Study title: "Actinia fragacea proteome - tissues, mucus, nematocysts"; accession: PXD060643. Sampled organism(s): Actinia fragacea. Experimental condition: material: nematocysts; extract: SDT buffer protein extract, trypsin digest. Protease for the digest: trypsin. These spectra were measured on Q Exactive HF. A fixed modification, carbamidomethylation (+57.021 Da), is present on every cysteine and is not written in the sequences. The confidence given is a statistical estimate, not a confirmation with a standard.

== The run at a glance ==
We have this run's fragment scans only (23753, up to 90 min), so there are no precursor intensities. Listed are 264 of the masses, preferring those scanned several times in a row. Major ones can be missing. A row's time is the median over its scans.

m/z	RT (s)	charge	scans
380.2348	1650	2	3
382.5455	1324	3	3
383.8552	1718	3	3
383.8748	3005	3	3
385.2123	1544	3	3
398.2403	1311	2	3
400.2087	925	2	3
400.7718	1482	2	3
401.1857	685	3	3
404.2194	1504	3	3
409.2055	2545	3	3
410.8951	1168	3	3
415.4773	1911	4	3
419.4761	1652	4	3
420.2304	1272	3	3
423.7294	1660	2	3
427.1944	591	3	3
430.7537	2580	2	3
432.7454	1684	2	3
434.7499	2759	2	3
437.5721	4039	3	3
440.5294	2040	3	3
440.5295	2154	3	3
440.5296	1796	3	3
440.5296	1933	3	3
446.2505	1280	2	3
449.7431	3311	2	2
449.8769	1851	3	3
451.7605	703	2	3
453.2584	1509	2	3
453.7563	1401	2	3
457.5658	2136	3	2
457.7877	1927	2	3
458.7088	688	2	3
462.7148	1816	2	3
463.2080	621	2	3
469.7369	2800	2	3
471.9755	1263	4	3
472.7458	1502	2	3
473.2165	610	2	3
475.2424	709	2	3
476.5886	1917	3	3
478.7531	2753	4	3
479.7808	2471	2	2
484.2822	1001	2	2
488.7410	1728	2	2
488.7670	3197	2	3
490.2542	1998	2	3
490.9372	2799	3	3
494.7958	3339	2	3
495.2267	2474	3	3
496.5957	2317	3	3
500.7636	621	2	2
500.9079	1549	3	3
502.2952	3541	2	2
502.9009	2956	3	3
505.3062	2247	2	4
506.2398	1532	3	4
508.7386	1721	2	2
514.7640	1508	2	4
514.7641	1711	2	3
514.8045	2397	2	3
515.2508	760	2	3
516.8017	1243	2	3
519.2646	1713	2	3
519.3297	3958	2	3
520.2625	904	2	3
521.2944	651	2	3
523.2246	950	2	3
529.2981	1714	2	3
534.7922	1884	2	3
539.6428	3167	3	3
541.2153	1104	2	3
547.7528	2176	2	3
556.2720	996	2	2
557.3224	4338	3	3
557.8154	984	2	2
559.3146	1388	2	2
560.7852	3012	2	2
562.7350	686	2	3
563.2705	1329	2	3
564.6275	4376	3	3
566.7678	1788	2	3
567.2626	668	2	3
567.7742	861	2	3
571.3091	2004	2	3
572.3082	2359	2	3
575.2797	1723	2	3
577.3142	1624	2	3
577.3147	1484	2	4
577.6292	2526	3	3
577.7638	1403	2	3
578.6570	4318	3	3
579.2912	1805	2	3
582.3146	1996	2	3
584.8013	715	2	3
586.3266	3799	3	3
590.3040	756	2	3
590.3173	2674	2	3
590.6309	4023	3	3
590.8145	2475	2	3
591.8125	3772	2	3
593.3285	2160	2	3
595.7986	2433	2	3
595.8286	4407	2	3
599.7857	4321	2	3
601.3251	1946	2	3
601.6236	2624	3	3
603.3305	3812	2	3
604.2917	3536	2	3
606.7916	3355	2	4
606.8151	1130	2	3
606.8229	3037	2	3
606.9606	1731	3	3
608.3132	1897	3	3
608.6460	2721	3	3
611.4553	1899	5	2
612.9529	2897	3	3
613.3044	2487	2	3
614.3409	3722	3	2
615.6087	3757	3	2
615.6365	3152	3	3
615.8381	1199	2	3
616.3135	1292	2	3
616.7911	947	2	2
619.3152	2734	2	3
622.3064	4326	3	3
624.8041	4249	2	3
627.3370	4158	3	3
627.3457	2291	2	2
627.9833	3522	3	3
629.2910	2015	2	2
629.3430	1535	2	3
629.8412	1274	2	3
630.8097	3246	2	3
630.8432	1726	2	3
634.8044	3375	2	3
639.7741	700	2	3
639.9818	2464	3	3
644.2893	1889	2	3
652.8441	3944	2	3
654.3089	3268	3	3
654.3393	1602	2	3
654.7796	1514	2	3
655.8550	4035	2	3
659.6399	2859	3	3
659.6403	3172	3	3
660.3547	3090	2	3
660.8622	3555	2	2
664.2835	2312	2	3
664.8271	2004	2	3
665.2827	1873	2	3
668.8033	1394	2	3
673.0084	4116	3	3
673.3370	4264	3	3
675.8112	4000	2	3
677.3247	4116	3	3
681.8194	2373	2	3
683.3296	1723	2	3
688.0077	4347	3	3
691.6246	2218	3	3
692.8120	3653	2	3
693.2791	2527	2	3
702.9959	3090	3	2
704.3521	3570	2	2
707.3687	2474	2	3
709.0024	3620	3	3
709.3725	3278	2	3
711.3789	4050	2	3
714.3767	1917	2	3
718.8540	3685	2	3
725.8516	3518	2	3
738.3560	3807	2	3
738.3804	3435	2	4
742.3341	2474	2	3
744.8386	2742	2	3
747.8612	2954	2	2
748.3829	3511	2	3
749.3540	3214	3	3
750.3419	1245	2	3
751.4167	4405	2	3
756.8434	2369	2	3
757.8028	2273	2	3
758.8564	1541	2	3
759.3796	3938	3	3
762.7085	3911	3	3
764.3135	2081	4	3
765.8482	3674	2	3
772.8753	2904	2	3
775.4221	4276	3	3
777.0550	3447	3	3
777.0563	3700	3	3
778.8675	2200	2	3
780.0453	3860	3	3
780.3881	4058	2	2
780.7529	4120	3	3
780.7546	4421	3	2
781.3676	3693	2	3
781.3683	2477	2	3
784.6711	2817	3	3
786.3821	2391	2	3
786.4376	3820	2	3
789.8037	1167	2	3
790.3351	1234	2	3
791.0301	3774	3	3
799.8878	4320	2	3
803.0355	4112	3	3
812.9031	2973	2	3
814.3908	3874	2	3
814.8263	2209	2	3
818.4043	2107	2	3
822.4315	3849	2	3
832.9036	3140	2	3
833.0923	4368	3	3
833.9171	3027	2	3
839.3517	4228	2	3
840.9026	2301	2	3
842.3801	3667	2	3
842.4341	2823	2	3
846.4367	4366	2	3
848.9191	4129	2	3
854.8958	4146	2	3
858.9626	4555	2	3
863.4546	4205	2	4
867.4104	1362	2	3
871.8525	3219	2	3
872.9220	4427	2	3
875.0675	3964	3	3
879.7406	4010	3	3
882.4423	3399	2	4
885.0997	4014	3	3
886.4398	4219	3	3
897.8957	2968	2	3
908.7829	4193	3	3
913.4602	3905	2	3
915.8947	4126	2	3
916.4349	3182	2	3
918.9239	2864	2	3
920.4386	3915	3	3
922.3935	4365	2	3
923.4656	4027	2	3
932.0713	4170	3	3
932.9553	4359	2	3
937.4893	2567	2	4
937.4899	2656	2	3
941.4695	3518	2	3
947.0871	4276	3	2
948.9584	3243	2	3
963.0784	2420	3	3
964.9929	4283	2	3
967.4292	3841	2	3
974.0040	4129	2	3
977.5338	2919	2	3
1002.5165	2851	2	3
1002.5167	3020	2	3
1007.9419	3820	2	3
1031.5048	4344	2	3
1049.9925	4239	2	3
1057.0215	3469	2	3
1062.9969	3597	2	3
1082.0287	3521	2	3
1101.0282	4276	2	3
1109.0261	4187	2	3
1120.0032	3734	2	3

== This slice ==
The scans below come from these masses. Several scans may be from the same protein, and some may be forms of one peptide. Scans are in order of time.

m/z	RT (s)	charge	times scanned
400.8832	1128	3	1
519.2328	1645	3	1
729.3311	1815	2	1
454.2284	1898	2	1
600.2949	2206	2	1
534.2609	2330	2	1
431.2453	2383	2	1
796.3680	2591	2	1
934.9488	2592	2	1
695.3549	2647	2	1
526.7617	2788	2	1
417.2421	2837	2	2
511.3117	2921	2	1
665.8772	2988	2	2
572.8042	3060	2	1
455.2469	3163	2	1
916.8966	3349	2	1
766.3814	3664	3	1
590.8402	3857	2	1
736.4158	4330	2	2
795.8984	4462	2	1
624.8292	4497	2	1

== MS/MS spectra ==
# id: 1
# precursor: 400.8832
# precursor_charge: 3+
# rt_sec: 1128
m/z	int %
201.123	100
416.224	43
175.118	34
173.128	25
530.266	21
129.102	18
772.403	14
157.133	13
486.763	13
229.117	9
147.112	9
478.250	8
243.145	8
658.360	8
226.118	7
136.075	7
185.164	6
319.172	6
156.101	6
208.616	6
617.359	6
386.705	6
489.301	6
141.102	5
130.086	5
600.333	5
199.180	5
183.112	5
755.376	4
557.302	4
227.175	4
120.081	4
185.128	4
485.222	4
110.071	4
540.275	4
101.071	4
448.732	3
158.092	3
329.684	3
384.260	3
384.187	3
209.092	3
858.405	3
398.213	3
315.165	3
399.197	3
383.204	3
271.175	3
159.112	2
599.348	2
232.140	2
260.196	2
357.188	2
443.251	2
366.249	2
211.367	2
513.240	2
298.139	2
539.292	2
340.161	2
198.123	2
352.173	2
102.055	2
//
Leading candidate: DISLNKNPSGR (99%)
From: Uncharacterized protein LOC116290593 (LOC116290593, A0A6P8HET6, Actinia tenebrosa)
Labelled peaks: y1-NH3+ 158.092, y1+ 175.118, a2+ 201.123, y4++ 208.616, b2+ 229.117, y2+ 232.140, internal-NK 243.145, b3-H2O+ 298.139, internal-SLN 315.165, y3+ 319.172, y6++ 329.684, internal-NKN 357.188, y7++ 386.705, y4-H2O+ 398.213, y4-NH3+ 399.197, y4+ 416.224, y8++ 443.251, y9-NH3++ 478.250, y9++ 486.763, y5-NH3+ 513.240, y5+ 530.266, y6+ 658.360, y7-NH3+ 755.376, y7+ 772.403

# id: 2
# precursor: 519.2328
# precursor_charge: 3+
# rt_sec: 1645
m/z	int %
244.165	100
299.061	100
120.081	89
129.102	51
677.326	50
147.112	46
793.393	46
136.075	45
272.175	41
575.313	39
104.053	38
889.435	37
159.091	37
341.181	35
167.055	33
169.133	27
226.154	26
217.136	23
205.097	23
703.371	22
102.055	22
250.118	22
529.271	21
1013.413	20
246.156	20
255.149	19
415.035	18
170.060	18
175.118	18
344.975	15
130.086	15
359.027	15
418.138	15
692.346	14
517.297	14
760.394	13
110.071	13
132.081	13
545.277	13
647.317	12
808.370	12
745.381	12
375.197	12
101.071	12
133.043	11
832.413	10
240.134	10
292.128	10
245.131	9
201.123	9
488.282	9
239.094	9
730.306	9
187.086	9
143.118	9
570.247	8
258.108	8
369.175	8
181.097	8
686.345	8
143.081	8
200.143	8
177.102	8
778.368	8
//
Leading candidate: EKEMETMCEQLK (90%)
From: ATP synthase subunit d, mitochondrial (LOC116302693, A0A6P8ILQ7, Actinia tenebrosa)
Labelled peaks: Imm-Q 101.071, a1+ 102.055, Imm-M 104.053, y1-H2O+ 129.102, y1-NH3+ 130.086, Imm-C(cam) 133.043, y1+ 147.112, b2-H2O+ 240.134, b3-H2O+ 369.175, y4+ 517.297, y5+ 677.326, b6-H2O+ 730.306, y6+ 808.370
Another precursor seems to contribute: FGEQSLEAR, charge 2, m/z 518.76; its peaks: y1+ 175.118, b2+ 205.097, y2+ 246.156, y3+ 375.197, y4+ 488.282, y5+ 575.313, y6+ 703.371, y7+ 832.413, y8+ 889.435

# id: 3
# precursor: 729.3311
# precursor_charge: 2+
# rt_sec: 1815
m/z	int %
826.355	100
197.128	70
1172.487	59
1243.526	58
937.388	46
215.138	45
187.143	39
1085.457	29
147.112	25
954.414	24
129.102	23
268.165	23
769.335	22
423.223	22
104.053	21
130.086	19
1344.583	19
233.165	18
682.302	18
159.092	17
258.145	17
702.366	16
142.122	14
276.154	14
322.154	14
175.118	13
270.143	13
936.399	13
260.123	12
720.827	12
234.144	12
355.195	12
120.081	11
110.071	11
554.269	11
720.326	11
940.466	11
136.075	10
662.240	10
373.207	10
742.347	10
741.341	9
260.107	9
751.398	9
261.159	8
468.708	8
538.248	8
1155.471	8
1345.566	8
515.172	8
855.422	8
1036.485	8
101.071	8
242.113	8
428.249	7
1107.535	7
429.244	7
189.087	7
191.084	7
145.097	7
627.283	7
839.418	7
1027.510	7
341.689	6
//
Leading candidate: ITASMQGSGSDFEK (99%)
From: Rho GTPase-activating protein 44-like (LOC116295056, A0A6P8I170, Actinia tenebrosa)
Labelled peaks: Imm-Q 101.071, Imm-M 104.053, Imm-F 120.081, y1-H2O+ 129.102, y1-NH3+ 130.086, y1+ 147.112, a2+ 187.143, b2-H2O+ 197.128, b2+ 215.138, internal-TAS-H2O 242.113, y2-H2O+ 258.145, internal-MQ 260.107, internal-TAS 260.123, b3-H2O+ 268.165, y2+ 276.154, b4-H2O+ 355.195, b4+ 373.207, y3+ 423.223, y9-H2O++ 468.708, y4+ 538.248, y6+ 682.302, precursor-H2O++ 720.326, precursor-H2O++ M+1 720.827, y7+ 769.335, y8+ 826.355, y9-H2O+ 936.399, y9-NH3+ 937.388, y9+ 954.414, y10+ 1085.457, y11+ 1172.487, y12+ 1243.526, y13+ 1344.583

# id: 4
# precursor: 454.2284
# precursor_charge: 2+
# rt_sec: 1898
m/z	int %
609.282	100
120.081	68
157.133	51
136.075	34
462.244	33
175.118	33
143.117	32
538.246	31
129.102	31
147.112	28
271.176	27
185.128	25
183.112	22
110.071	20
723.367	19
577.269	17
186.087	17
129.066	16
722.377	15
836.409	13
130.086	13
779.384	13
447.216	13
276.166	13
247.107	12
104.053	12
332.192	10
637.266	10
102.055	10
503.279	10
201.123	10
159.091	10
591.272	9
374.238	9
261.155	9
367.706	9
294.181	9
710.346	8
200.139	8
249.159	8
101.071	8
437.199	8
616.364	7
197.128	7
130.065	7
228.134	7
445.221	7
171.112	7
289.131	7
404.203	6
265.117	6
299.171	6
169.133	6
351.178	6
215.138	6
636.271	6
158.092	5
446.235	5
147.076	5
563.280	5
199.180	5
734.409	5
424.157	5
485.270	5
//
Leading candidate: AGGIATMMR (99%)
From: Uncharacterized protein LOC116287885 (LOC116287885, A0A6P8HCN5, Actinia tenebrosa)
Labelled peaks: a2+ 101.071, Imm-M 104.053, b2+ 129.066, a3+ 158.092, y1+ 175.118, b3+ 186.087, internal-GGI 228.134, a4+ 271.176, y2-NH3+ 289.131, b4+ 299.171, y3+ 437.199, precursor-H2O++ 445.221, y4+ 538.246, y5-H2O+ 591.272, y5+ 609.282, y7+ 779.384, y8+ 836.409

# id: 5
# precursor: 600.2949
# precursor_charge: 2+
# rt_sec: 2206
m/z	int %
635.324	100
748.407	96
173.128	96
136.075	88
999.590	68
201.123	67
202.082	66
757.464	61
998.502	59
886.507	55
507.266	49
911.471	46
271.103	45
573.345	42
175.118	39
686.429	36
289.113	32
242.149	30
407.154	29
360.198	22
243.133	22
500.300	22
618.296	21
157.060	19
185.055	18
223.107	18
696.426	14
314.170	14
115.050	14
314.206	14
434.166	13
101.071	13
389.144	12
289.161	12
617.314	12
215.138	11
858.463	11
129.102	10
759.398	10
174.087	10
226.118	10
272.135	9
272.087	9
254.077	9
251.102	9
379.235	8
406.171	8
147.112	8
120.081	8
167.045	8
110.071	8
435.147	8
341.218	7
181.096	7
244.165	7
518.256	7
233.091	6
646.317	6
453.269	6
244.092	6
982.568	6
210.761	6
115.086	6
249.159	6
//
Leading candidate: SNSYIQFANR (99%)
From: Uncharacterized protein LOC116290593 (LOC116290593, A0A6P8HET6, Actinia tenebrosa)
Labelled peaks: Imm-Q 101.071, Imm-F 120.081, Imm-Y 136.075, a2+ 174.087, y1+ 175.118, b2-NH3+ 185.055, b2+ 202.082, internal-SY-CO 223.107, internal-SY-H2O 233.091, internal-IQ 242.149, internal-SY 251.102, b3-H2O+ 271.103, b3-NH3+ 272.087, y2-NH3+ 272.135, b3+ 289.113, y2+ 289.161, y3+ 360.198, b4-H2O+ 434.166, b4-NH3+ 435.147, y4+ 507.266, y5-NH3+ 618.296, y5+ 635.324, y6+ 748.407, y7+ 911.471, y8+ 998.502
Another precursor seems to contribute: TVLEALGNVKR, charge 2, m/z 600.36; its peaks: b2+ 201.123, b3+ 314.206, y5+ 573.345, y6+ 686.429, y7+ 757.464, y8+ 886.507, y9+ 999.590

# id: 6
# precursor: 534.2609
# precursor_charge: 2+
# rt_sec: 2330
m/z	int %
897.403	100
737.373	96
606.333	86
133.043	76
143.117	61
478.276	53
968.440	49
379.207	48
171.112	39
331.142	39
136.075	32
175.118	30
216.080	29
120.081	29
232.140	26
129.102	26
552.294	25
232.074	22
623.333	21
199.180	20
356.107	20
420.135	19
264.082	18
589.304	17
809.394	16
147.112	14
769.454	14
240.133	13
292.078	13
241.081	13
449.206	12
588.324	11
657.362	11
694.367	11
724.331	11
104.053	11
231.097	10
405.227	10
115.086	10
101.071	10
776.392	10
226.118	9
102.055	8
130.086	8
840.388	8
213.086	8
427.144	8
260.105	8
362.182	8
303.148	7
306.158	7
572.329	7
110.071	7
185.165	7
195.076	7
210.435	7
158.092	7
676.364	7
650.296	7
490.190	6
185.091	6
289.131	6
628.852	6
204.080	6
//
Leading candidate: VACMQVFGR (99%)
From: Uncharacterized protein LOC116290593 (LOC116290593, A0A6P8HET6, Actinia tenebrosa)
Labelled peaks: Imm-Q 101.071, Imm-M 104.053, Imm-F 120.081, Imm-C(cam) 133.043, a2+ 143.117, y1-NH3+ 158.092, b2+ 171.112, y1+ 175.118, internal-AC-CO 204.080, internal-AC 232.074, y2+ 232.140, internal-MQ 260.105, internal-CM-CO 264.082, internal-CM 292.078, a3+ 303.148, b3+ 331.142, y3-NH3+ 362.182, y3+ 379.207, internal-CMQ 420.135, y7++ 449.206, y4+ 478.276, y5-NH3+ 589.304, y5+ 606.333, y6+ 737.373, y7+ 897.403, y8+ 968.440

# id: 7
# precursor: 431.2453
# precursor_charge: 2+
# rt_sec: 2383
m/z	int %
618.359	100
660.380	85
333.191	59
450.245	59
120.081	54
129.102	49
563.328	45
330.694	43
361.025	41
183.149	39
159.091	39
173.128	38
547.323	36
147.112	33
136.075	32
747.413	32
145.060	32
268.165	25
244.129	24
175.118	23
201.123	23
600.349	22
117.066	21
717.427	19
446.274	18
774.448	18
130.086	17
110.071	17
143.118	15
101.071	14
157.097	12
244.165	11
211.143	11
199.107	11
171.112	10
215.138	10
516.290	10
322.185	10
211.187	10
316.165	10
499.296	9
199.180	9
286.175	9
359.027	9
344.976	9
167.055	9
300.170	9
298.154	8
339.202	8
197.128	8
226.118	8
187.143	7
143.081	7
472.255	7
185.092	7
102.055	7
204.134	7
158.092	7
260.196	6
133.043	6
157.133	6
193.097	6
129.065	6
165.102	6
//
Leading candidate: SGVATLWK (99%)
From: Uncharacterized protein LOC116290593 (LOC116290593, A0A6P8HET6, Actinia tenebrosa)
Labelled peaks: a2+ 117.066, y1-H2O+ 129.102, y1-NH3+ 130.086, b2+ 145.060, y1+ 147.112, Imm-W 159.091, b3-H2O+ 226.118, b3+ 244.129, internal-ATL-H2O 268.165, internal-ATL 286.175, y2-NH3+ 316.165, y2+ 333.191, y3+ 446.274, internal-ATLW 472.255, y4+ 547.323, y5-H2O+ 600.349, y5+ 618.359, y6+ 717.427, y7+ 774.448

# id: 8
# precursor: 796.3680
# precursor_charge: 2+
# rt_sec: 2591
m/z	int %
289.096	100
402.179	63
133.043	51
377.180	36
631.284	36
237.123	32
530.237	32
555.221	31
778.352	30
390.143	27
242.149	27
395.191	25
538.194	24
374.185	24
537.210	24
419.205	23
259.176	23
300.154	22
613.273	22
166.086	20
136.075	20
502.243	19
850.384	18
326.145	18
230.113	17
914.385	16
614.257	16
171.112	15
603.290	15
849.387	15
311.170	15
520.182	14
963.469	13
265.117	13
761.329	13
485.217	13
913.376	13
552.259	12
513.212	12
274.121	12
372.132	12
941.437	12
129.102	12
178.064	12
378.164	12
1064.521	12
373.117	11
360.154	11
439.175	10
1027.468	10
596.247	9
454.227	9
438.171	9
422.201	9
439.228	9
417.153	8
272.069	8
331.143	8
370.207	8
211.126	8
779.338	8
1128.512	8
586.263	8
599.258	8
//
Leading candidate: LGEYTIDQAYGGM(+15.99)R at M+2 (35%)
From: Citrate synthase (LOC116294454, A0A6P8HZ75, Actinia tenebrosa), if the peptide is right
Labelled peaks: Imm-Y 136.075, b2+ 171.112, b3+ 300.154, y5+ 599.258, y8-CH4SO+ 849.387, y8-CH4SO+ M+1 850.384, y8+ 913.376, y8+ M+1 914.385

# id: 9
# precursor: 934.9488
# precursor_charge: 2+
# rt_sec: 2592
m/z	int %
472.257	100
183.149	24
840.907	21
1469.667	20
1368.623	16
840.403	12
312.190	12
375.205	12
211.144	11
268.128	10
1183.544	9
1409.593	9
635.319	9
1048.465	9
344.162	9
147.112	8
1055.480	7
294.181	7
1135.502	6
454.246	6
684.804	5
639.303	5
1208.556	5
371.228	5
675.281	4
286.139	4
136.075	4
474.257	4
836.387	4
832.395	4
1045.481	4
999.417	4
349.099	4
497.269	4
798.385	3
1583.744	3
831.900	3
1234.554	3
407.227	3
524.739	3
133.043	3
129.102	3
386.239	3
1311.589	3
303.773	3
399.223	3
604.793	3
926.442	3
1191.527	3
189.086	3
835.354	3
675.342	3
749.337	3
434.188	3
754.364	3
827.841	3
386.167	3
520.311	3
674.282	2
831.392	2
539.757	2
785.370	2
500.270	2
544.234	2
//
Leading candidate: TSPITGQQEQYYPPMK at M+1 (99%)
From: Anoctamin (LOC116295775, A0A6P8I3S9, Actinia tenebrosa)
Labelled peaks: y1-H2O+ 129.102, Imm-Y 136.075, y1+ 147.112, internal-PI-CO 183.149, b2+ 189.086, internal-PI 211.144, b3-H2O+ 268.128, b3+ 286.139, internal-PIT-H2O 294.181, internal-PIT 312.190, a4+ 371.228, y3+ 375.205, internal-QQE 386.167, b4+ 399.223, y4-H2O+ 454.246, y4+ 472.257, internal-PITGQ 497.269, b5+ 500.270, y5+ 635.319, y6+ 798.385, y14-NH3++ 831.900, y14-NH3++ M+1 832.395, y14++ 840.403, y14++ M+1 840.907, y7+ 926.442, y8+ 1055.480, y9+ 1183.544, y10+ 1311.589, y11+ 1368.623, y12+ 1469.667

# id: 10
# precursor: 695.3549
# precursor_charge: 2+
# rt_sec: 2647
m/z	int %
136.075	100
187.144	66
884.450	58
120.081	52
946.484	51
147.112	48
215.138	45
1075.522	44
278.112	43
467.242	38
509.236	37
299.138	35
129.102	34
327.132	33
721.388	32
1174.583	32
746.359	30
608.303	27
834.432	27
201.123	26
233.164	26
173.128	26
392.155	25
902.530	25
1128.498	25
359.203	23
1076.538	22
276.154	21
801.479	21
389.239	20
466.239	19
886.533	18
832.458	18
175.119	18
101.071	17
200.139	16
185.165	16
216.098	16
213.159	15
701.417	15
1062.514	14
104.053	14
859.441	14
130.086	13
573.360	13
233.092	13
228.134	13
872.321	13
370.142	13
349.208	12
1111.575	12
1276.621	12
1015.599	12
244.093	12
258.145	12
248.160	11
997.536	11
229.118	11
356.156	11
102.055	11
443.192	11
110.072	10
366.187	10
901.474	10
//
Leading candidate: LSNENMQALIEK (99%)
From: Calcium and integrin-binding family member 2-like (LOC116287295, A0A6P8HBE9, Actinia tenebrosa)
Labelled peaks: Imm-Q 101.071, Imm-E 102.055, Imm-M 104.053, y1-H2O+ 129.102, y1-NH3+ 130.086, y1+ 147.112, a2+ 173.128, b2+ 201.123, y2-H2O+ 258.145, y2+ 276.154, y3+ 389.239, y5+ 573.360, y6+ 701.417, y7+ 832.458, y11+ 1276.621
Another precursor seems to contribute: YNNLYLVCTTK, charge 2, m/z 694.85; its peaks: y2+ 248.160, b2+ 278.112, y3+ 349.208, b3+ 392.155, y4+ 509.236, y5+ 608.303, y6+ 721.388, y7+ 884.450, y8+ 997.536, y9+ 1111.575

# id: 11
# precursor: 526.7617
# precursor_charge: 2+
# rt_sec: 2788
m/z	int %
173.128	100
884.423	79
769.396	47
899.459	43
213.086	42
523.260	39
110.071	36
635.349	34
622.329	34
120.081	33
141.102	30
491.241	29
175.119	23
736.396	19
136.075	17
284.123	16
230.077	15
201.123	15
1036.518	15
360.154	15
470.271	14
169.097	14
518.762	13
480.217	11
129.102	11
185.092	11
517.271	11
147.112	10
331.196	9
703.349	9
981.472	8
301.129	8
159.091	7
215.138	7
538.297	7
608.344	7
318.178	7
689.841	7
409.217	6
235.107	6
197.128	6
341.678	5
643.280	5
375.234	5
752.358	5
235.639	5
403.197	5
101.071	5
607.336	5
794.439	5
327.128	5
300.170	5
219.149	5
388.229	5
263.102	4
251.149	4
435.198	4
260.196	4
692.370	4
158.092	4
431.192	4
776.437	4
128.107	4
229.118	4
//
Leading candidate: APDFVNSFR (99%)
From: Calcium and integrin-binding family member 2-like (LOC116287295, A0A6P8HBE9, Actinia tenebrosa)
Labelled peaks: Imm-F 120.081, a2+ 141.102, y1-NH3+ 158.092, b2+ 169.097, y1+ 175.119, b3+ 284.123, internal-PDF 360.154, a4+ 403.197, y3+ 409.217, b4+ 431.192, y8++ 491.241, y4+ 523.260, y5+ 622.329, y6+ 769.396, y7+ 884.423, y8+ 981.472

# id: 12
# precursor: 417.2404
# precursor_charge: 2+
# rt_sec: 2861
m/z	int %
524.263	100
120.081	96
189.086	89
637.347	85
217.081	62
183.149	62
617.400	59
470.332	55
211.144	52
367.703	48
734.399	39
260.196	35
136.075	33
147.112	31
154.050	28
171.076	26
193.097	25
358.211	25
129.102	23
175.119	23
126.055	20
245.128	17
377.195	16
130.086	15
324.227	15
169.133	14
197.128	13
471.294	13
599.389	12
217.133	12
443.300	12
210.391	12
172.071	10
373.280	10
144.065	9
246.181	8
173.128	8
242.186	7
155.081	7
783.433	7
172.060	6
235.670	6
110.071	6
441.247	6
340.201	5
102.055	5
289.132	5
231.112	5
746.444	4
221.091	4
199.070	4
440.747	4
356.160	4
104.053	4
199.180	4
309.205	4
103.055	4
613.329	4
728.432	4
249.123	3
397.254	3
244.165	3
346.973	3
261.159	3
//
Leading candidate: VPLFAMR (98%)
From: Uncharacterized protein LOC116308183 (LOC116308183, A0A6P8J372, Actinia tenebrosa)
Labelled peaks: Imm-M 104.053, Imm-F 120.081, a2+ 169.133, y1+ 175.119, b2+ 197.128, y2-NH3+ 289.132, internal-PLF 358.211, y6++ 367.703, y3+ 377.195, y4+ 524.263, y5+ 637.347, y6+ 734.399

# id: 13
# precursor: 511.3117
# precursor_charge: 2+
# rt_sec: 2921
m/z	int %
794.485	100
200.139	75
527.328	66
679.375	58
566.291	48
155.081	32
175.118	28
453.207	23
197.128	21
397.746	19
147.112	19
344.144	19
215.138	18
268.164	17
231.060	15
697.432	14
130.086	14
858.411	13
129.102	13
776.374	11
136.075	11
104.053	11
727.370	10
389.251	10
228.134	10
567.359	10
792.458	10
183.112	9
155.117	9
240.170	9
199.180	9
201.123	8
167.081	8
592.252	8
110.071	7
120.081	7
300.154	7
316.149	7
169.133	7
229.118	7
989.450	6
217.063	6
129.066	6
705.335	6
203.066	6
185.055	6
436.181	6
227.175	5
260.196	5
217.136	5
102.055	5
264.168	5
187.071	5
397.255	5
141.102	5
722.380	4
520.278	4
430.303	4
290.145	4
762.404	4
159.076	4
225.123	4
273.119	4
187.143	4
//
Leading candidate: NIPGIPVGVR (90%)
From: Uncharacterized protein LOC116290593 (LOC116290593, A0A6P8HET6, Actinia tenebrosa)
Labelled peaks: y1+ 175.118, a2+ 200.139, b2+ 228.134, y5++ 264.168, internal-IPG 268.164, y8++ 397.746, y5+ 527.328, y7+ 697.432, y8+ 794.485
Another precursor seems to contribute: DDILLYDR, charge 2, m/z 511.76; its peaks: b2+ 231.060, y2+ 290.145, b3+ 344.144, y3+ 453.207, y4+ 566.291, y5+ 679.375, y6+ 792.458

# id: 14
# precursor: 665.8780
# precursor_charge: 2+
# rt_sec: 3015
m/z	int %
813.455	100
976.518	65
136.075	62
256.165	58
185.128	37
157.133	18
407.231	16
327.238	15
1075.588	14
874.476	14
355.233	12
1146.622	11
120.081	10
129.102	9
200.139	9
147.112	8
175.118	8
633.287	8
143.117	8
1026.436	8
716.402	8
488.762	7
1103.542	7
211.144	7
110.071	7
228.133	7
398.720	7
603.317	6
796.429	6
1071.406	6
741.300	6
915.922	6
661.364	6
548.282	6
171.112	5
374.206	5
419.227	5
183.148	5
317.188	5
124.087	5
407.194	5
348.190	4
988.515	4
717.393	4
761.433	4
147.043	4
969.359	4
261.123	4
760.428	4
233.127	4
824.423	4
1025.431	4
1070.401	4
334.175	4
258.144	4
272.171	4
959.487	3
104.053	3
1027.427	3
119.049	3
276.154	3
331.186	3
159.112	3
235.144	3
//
Leading candidate: ALAVYPLNTNVR (99%)
From: Uncharacterized protein LOC116290593 (LOC116290593, A0A6P8HET6, Actinia tenebrosa)
Labelled peaks: Imm-Y 136.075, internal-AV-CO 143.117, a2+ 157.133, internal-AV 171.112, y1+ 175.118, internal-PL-CO 183.148, b2+ 185.128, internal-LN-CO 200.139, internal-PL 211.144, internal-LN 228.133, internal-YP-CO 233.127, b3+ 256.165, internal-YP 261.123, a4+ 327.238, internal-AVY 334.175, b4+ 355.233, internal-YPL 374.206, y7-NH3++ 398.720, y7++ 407.231, y8++ 488.762, y5+ 603.317, y6+ 716.402, y7-NH3+ 796.429, y7+ 813.455, y8-NH3+ 959.487, y8+ 976.518, y9+ 1075.588, y10+ 1146.622

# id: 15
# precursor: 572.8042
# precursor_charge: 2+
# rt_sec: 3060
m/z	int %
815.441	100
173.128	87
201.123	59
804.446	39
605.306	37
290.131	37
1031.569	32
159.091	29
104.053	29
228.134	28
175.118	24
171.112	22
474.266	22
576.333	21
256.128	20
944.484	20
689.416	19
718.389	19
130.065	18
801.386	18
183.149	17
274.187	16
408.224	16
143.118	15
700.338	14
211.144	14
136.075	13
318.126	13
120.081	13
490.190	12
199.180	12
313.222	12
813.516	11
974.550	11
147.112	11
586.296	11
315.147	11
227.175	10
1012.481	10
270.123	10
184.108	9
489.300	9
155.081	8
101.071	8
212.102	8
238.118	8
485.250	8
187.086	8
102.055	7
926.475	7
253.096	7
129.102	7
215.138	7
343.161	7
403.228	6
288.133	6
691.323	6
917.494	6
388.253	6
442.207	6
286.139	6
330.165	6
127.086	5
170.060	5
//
Leading candidate: SLEPLMAEVR (99%)
From: Uncharacterized protein LOC116287885 (LOC116287885, A0A6P8HCN5, Actinia tenebrosa)
Labelled peaks: Imm-E 102.055, Imm-M 104.053, a2+ 173.128, y1+ 175.118, internal-PL-CO 183.149, b2+ 201.123, internal-PL 211.144, y2+ 274.187, b3+ 330.165, y3+ 403.228, y7++ 408.224, y4+ 474.266, y5+ 605.306, y6+ 718.389, y7+ 815.441, y8-H2O+ 926.475, y8+ 944.484

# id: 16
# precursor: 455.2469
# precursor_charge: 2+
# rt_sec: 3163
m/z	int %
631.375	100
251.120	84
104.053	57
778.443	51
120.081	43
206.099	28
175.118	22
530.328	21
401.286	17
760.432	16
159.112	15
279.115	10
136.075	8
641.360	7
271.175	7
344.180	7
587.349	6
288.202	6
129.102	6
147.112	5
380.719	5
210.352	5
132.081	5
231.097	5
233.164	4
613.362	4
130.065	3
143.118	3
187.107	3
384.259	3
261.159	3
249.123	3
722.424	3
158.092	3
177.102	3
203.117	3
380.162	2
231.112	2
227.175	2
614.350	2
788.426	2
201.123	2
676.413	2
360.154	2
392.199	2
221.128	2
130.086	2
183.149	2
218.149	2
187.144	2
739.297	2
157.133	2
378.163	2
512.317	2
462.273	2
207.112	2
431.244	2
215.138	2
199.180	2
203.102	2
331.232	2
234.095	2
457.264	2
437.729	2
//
Leading candidate: MFTELLR (99%)
From: Citrate synthase (LOC116294454, A0A6P8HZ75, Actinia tenebrosa)
Labelled peaks: Imm-M 104.053, Imm-F 120.081, y1-NH3+ 158.092, y1+ 175.118, internal-LL-CO 199.180, internal-TE-CO 203.102, internal-FT-CO 221.128, internal-LL 227.175, internal-TE 231.097, internal-FT-H2O 231.112, internal-FT 249.123, a2+ 251.120, y2-NH3+ 271.175, b2+ 279.115, y2+ 288.202, internal-TEL 344.180, internal-FTE-H2O 360.154, internal-FTE 378.163, b3+ 380.162, y6-H2O++ 380.719, y3-NH3+ 384.259, y3+ 401.286, internal-TELL 457.264, y4-H2O+ 512.317, y4+ 530.328, y5-H2O+ 613.362, y5-NH3+ 614.350, y5+ 631.375, y6-H2O+ 760.432, y6+ 778.443

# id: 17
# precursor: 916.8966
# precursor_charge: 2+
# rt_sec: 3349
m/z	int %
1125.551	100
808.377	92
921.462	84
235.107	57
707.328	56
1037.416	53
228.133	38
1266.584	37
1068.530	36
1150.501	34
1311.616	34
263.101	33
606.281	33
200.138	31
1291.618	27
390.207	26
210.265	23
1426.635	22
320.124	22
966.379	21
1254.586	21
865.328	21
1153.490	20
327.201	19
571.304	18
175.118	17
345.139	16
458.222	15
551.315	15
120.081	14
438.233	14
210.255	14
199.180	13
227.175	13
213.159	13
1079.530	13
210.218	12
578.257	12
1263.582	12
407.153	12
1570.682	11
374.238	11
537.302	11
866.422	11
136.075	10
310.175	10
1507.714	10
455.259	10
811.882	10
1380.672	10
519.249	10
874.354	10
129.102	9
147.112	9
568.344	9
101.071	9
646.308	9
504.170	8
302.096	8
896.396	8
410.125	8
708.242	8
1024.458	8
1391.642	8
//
Leading candidate: DFGSDGEGFLTTSESQR (99%)
From: Anoctamin (LOC116295775, A0A6P8I3S9, Actinia tenebrosa)
Labelled peaks: Imm-Q 101.071, Imm-F 120.081, y1+ 175.118, a2+ 235.107, b2+ 263.101, internal-DGE 302.096, b3+ 320.124, internal-ESQ 345.139, y3+ 390.207, b4+ 407.153, b5-H2O+ 504.170, y4+ 519.249, y5+ 606.281, y6+ 707.328, b7+ 708.242, y7+ 808.377, y8+ 921.462, y9+ 1068.530, y10+ 1125.551, y11+ 1254.586, y12+ 1311.616, y13+ 1426.635, y15+ 1570.682

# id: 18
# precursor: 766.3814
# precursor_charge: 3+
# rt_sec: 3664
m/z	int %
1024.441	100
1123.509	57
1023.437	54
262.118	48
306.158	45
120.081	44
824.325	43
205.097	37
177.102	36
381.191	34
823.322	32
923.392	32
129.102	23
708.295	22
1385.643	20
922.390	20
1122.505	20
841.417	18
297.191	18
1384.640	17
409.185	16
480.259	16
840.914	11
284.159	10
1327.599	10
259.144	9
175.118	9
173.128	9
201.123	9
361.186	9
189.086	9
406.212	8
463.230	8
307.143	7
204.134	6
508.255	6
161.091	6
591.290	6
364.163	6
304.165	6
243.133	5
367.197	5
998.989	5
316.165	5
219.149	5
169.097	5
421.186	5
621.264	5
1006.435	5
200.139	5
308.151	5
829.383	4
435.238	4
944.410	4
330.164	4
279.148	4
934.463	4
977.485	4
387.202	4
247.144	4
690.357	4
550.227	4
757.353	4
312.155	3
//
Leading candidate: TSLESVPAKPETIDWEFYGK (90%)
From: ATP synthase subunit d, mitochondrial (LOC116302693, A0A6P8ILQ7, Actinia tenebrosa)
Labelled peaks: Imm-F 120.081, y1-H2O+ 129.102, a2+ 161.091, b2+ 189.086, y2+ 204.134, b3-H2O+ 284.159, y3+ 367.197, y6+ 829.383, y14++ 840.914, y14++ M+1 841.417, y7+ 944.410, y11+ 1384.640, y11+ M+1 1385.643
Another precursor seems to contribute: GFGFVTVDSAEDMR, charge 2, m/z 765.85; its peaks: y1+ 175.118, b2+ 205.097, b3+ 262.118, y2+ 306.158, b4+ 409.185, y3+ 421.186, b5+ 508.255, y4+ 550.227, y5+ 621.264, y6+ 708.295, y7+ 823.322, y8+ 922.390, y9+ 1023.437, y10+ 1122.505

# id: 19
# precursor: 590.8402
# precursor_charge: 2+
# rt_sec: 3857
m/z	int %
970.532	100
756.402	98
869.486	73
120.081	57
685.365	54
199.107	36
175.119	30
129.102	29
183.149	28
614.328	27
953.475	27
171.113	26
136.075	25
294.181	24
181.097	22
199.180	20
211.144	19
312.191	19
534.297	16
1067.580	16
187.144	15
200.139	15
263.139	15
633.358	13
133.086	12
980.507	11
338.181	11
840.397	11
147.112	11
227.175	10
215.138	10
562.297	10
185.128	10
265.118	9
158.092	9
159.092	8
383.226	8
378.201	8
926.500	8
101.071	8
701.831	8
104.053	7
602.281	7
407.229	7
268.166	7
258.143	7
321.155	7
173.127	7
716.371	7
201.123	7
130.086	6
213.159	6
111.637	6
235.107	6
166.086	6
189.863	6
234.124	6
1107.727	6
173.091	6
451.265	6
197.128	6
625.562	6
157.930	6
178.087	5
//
Leading candidate: LPTLAAYIYR (99%)
From: Citrate synthase (LOC116294454, A0A6P8HZ75, Actinia tenebrosa)
Labelled peaks: Imm-Y 136.075, y1-NH3+ 158.092, internal-PT-CO 171.113, y1+ 175.119, internal-PT-H2O 181.097, a2+ 183.149, internal-LA 185.128, internal-TL-CO 187.144, internal-TL-H2O 197.128, internal-PT 199.107, b2+ 211.144, internal-TL 215.138, internal-AY 235.107, b3-H2O+ 294.181, b3+ 312.191, y2-NH3+ 321.155, y2+ 338.181, internal-PTLA 383.226, y3+ 451.265, y9++ 534.297, y4+ 614.328, y5+ 685.365, y6+ 756.402, y7+ 869.486, y8+ 970.532, y9+ 1067.580

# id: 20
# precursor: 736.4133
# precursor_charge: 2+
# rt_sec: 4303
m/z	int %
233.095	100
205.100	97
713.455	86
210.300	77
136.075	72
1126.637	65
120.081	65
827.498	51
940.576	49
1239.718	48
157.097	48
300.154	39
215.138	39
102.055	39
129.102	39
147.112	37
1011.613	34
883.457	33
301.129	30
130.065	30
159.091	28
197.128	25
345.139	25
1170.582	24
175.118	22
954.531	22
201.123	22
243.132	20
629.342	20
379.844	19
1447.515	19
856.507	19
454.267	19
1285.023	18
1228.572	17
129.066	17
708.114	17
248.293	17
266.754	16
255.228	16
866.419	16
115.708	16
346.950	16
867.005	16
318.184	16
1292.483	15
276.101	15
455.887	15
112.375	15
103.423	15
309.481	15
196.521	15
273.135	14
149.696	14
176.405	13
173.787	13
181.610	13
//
Leading candidate: TMIDALNPASVVLK (99%)
From: Triokinase/FMN cyclase (LOC116305169, A0A6P8IYK1, Actinia tenebrosa)
Labelled peaks: y1-H2O+ 129.102, y1+ 147.112, a2+ 205.100, b2+ 233.095, internal-IDA 300.154, a3+ 318.184, internal-PASVV 454.267, y7+ 713.455, y8+ 827.498, y9+ 940.576, y10+ 1011.613, y11+ 1126.637, y12+ 1239.718

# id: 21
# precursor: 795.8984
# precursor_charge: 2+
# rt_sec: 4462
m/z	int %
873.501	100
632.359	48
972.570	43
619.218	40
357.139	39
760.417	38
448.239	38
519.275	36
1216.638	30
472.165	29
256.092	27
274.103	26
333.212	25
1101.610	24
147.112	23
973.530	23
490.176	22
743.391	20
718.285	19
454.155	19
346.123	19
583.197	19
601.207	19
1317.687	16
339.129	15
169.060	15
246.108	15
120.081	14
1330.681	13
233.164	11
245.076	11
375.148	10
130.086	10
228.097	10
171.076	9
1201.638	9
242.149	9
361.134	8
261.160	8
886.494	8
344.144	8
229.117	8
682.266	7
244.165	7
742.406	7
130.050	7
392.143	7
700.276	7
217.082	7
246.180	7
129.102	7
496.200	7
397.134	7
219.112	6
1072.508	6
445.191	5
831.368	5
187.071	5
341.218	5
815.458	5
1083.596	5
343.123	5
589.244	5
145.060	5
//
Leading candidate: (+42.01)-SGSTEEVVQLADSVK (99%)
From: Anoctamin (LOC116295775, A0A6P8I3S9, Actinia tenebrosa)
Labelled peaks: y1-H2O+ 129.102, b1+ 130.050, y1-NH3+ 130.086, internal-GS 145.060, y1+ 147.112, b2-H2O+ 169.060, b2+ 187.071, internal-EV 229.117, internal-QL 242.149, a3+ 246.108, y2+ 246.180, b3-H2O+ 256.092, b3+ 274.103, y3+ 333.212, internal-VQL 341.218, b4-H2O+ 357.139, b4+ 375.148, y4+ 448.239, y5+ 519.275, y6+ 632.359, y7-H2O+ 742.406, y7-NH3+ 743.391, y7+ 760.417, b8+ 831.368, b10+ 1072.508, y11+ 1216.638, y12+ 1317.687

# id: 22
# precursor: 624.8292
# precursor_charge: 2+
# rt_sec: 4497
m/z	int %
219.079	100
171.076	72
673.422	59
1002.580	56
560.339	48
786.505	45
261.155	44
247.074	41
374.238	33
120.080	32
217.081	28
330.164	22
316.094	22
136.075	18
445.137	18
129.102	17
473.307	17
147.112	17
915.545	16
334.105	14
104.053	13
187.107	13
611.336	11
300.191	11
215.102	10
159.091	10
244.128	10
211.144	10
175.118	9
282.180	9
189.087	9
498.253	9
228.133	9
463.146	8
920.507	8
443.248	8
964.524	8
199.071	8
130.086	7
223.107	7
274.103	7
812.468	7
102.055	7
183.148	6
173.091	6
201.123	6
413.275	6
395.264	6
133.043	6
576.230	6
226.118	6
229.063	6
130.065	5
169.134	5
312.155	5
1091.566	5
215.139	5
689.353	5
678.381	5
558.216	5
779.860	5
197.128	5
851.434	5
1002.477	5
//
Leading candidate: DMSELLSVINK (99%)
From: Uncharacterized protein LOC116289659 (LOC116289659, A0A6P8HA64, Actinia tenebrosa)
Labelled peaks: Imm-E 102.055, Imm-M 104.053, y1-H2O+ 129.102, y1-NH3+ 130.086, y1+ 147.112, internal-SV 187.107, internal-SE-CO 189.087, internal-SE-H2O 199.071, internal-LS 201.123, internal-SE 217.081, a2+ 219.079, internal-IN 228.133, b2-H2O+ 229.063, y2-NH3+ 244.128, b2+ 247.074, y2+ 261.155, internal-LSV-H2O 282.180, internal-LSV 300.191, internal-SEL-H2O 312.155, b3-H2O+ 316.094, internal-SEL 330.164, b3+ 334.105, y3+ 374.238, internal-LLSV 413.275, internal-SELL 443.248, b4-H2O+ 445.137, b4+ 463.146, y4+ 473.307, b5-H2O+ 558.216, y5+ 560.339, b5+ 576.230, y6+ 673.422, y7+ 786.505, y8+ 915.545, y9+ 1002.580

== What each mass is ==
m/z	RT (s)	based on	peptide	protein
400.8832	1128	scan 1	DISLNKNPSGR	Uncharacterized protein LOC116290593 (A0A6P8HET6)
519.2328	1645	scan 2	EKEMETMCEQLK	ATP synthase subunit d, mitochondrial (A0A6P8ILQ7)
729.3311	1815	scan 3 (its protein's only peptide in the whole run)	ITASMQGSGSDFEK	Rho GTPase-activating protein 44-like (A0A6P8I170) (rests on one peptide)
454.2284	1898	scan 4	AGGIATMMR	Uncharacterized protein LOC116287885 (A0A6P8HCN5)
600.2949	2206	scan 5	SNSYIQFANR	Uncharacterized protein LOC116290593 (A0A6P8HET6)
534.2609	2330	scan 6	VACMQVFGR	Uncharacterized protein LOC116290593 (A0A6P8HET6)
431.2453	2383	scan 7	SGVATLWK	Uncharacterized protein LOC116290593 (A0A6P8HET6)
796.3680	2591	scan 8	LGEYTIDQAYGGM(+15.99)R at M+2 (only a guess)	Citrate synthase (A0A6P8HZ75), if the peptide is right
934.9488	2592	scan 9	TSPITGQQEQYYPPMK at M+1	Anoctamin (A0A6P8I3S9)
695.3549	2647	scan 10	LSNENMQALIEK	Calcium and integrin-binding family member 2-like (A0A6P8HBE9)
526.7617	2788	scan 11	APDFVNSFR	Calcium and integrin-binding family member 2-like (A0A6P8HBE9)
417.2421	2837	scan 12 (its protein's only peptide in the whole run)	VPLFAMR	Uncharacterized protein LOC116308183 (A0A6P8J372) (rests on one peptide)
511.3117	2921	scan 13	NIPGIPVGVR	Uncharacterized protein LOC116290593 (A0A6P8HET6)
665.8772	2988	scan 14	ALAVYPLNTNVR	Uncharacterized protein LOC116290593 (A0A6P8HET6)
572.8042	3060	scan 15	SLEPLMAEVR	Uncharacterized protein LOC116287885 (A0A6P8HCN5)
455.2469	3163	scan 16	MFTELLR	Citrate synthase (A0A6P8HZ75)
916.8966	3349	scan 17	DFGSDGEGFLTTSESQR	Anoctamin (A0A6P8I3S9)
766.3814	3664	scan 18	TSLESVPAKPETIDWEFYGK	ATP synthase subunit d, mitochondrial (A0A6P8ILQ7)
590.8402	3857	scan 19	LPTLAAYIYR	Citrate synthase (A0A6P8HZ75)
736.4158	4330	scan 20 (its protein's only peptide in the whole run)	TMIDALNPASVVLK	Triokinase/FMN cyclase (A0A6P8IYK1) (rests on one peptide)
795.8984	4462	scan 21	(+42.01)-SGSTEEVVQLADSVK	Anoctamin (A0A6P8I3S9)
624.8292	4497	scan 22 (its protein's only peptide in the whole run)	DMSELLSVINK	Uncharacterized protein LOC116289659 (A0A6P8HA64) (rests on one peptide)

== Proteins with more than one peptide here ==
- Scans 1, 5, 6, 7, 13 and 14: 6 peptides of Uncharacterized protein LOC116290593 (LOC116290593, A0A6P8HET6, Actinia tenebrosa). These scans cover residues 31-39, 1229-1236, 1567-1576, 1965-1976, 2013-2022 and 2420-2430 of its 2534 residues.
- Scans 2 and 18: 2 peptides of ATP synthase subunit d, mitochondrial (LOC116302693, A0A6P8ILQ7, Actinia tenebrosa). These scans cover residues 40-59 and 94-105 of its 157 residues.
- Scans 4 and 15: 2 peptides of Uncharacterized protein LOC116287885 (LOC116287885, A0A6P8HCN5, Actinia tenebrosa). These scans cover residues 52-60 and 253-262 of its 351 residues.
- Scans 9, 17 and 21: 3 peptides of Anoctamin (LOC116295775, A0A6P8I3S9, Actinia tenebrosa). These scans cover residues 2-16, 105-121 and 291-306 of its 653 residues.
- Scans 10 and 11: 2 peptides of Calcium and integrin-binding family member 2-like (LOC116287295, A0A6P8HBE9, Actinia tenebrosa). These scans cover residues 138-149 and 174-182 of its 185 residues.
- Scans 16 and 19: 2 peptides of Citrate synthase (LOC116294454, A0A6P8HZ75, Actinia tenebrosa). These scans cover residues 217-226 and 257-263 of its 470 residues. Scan 8 may belong here too.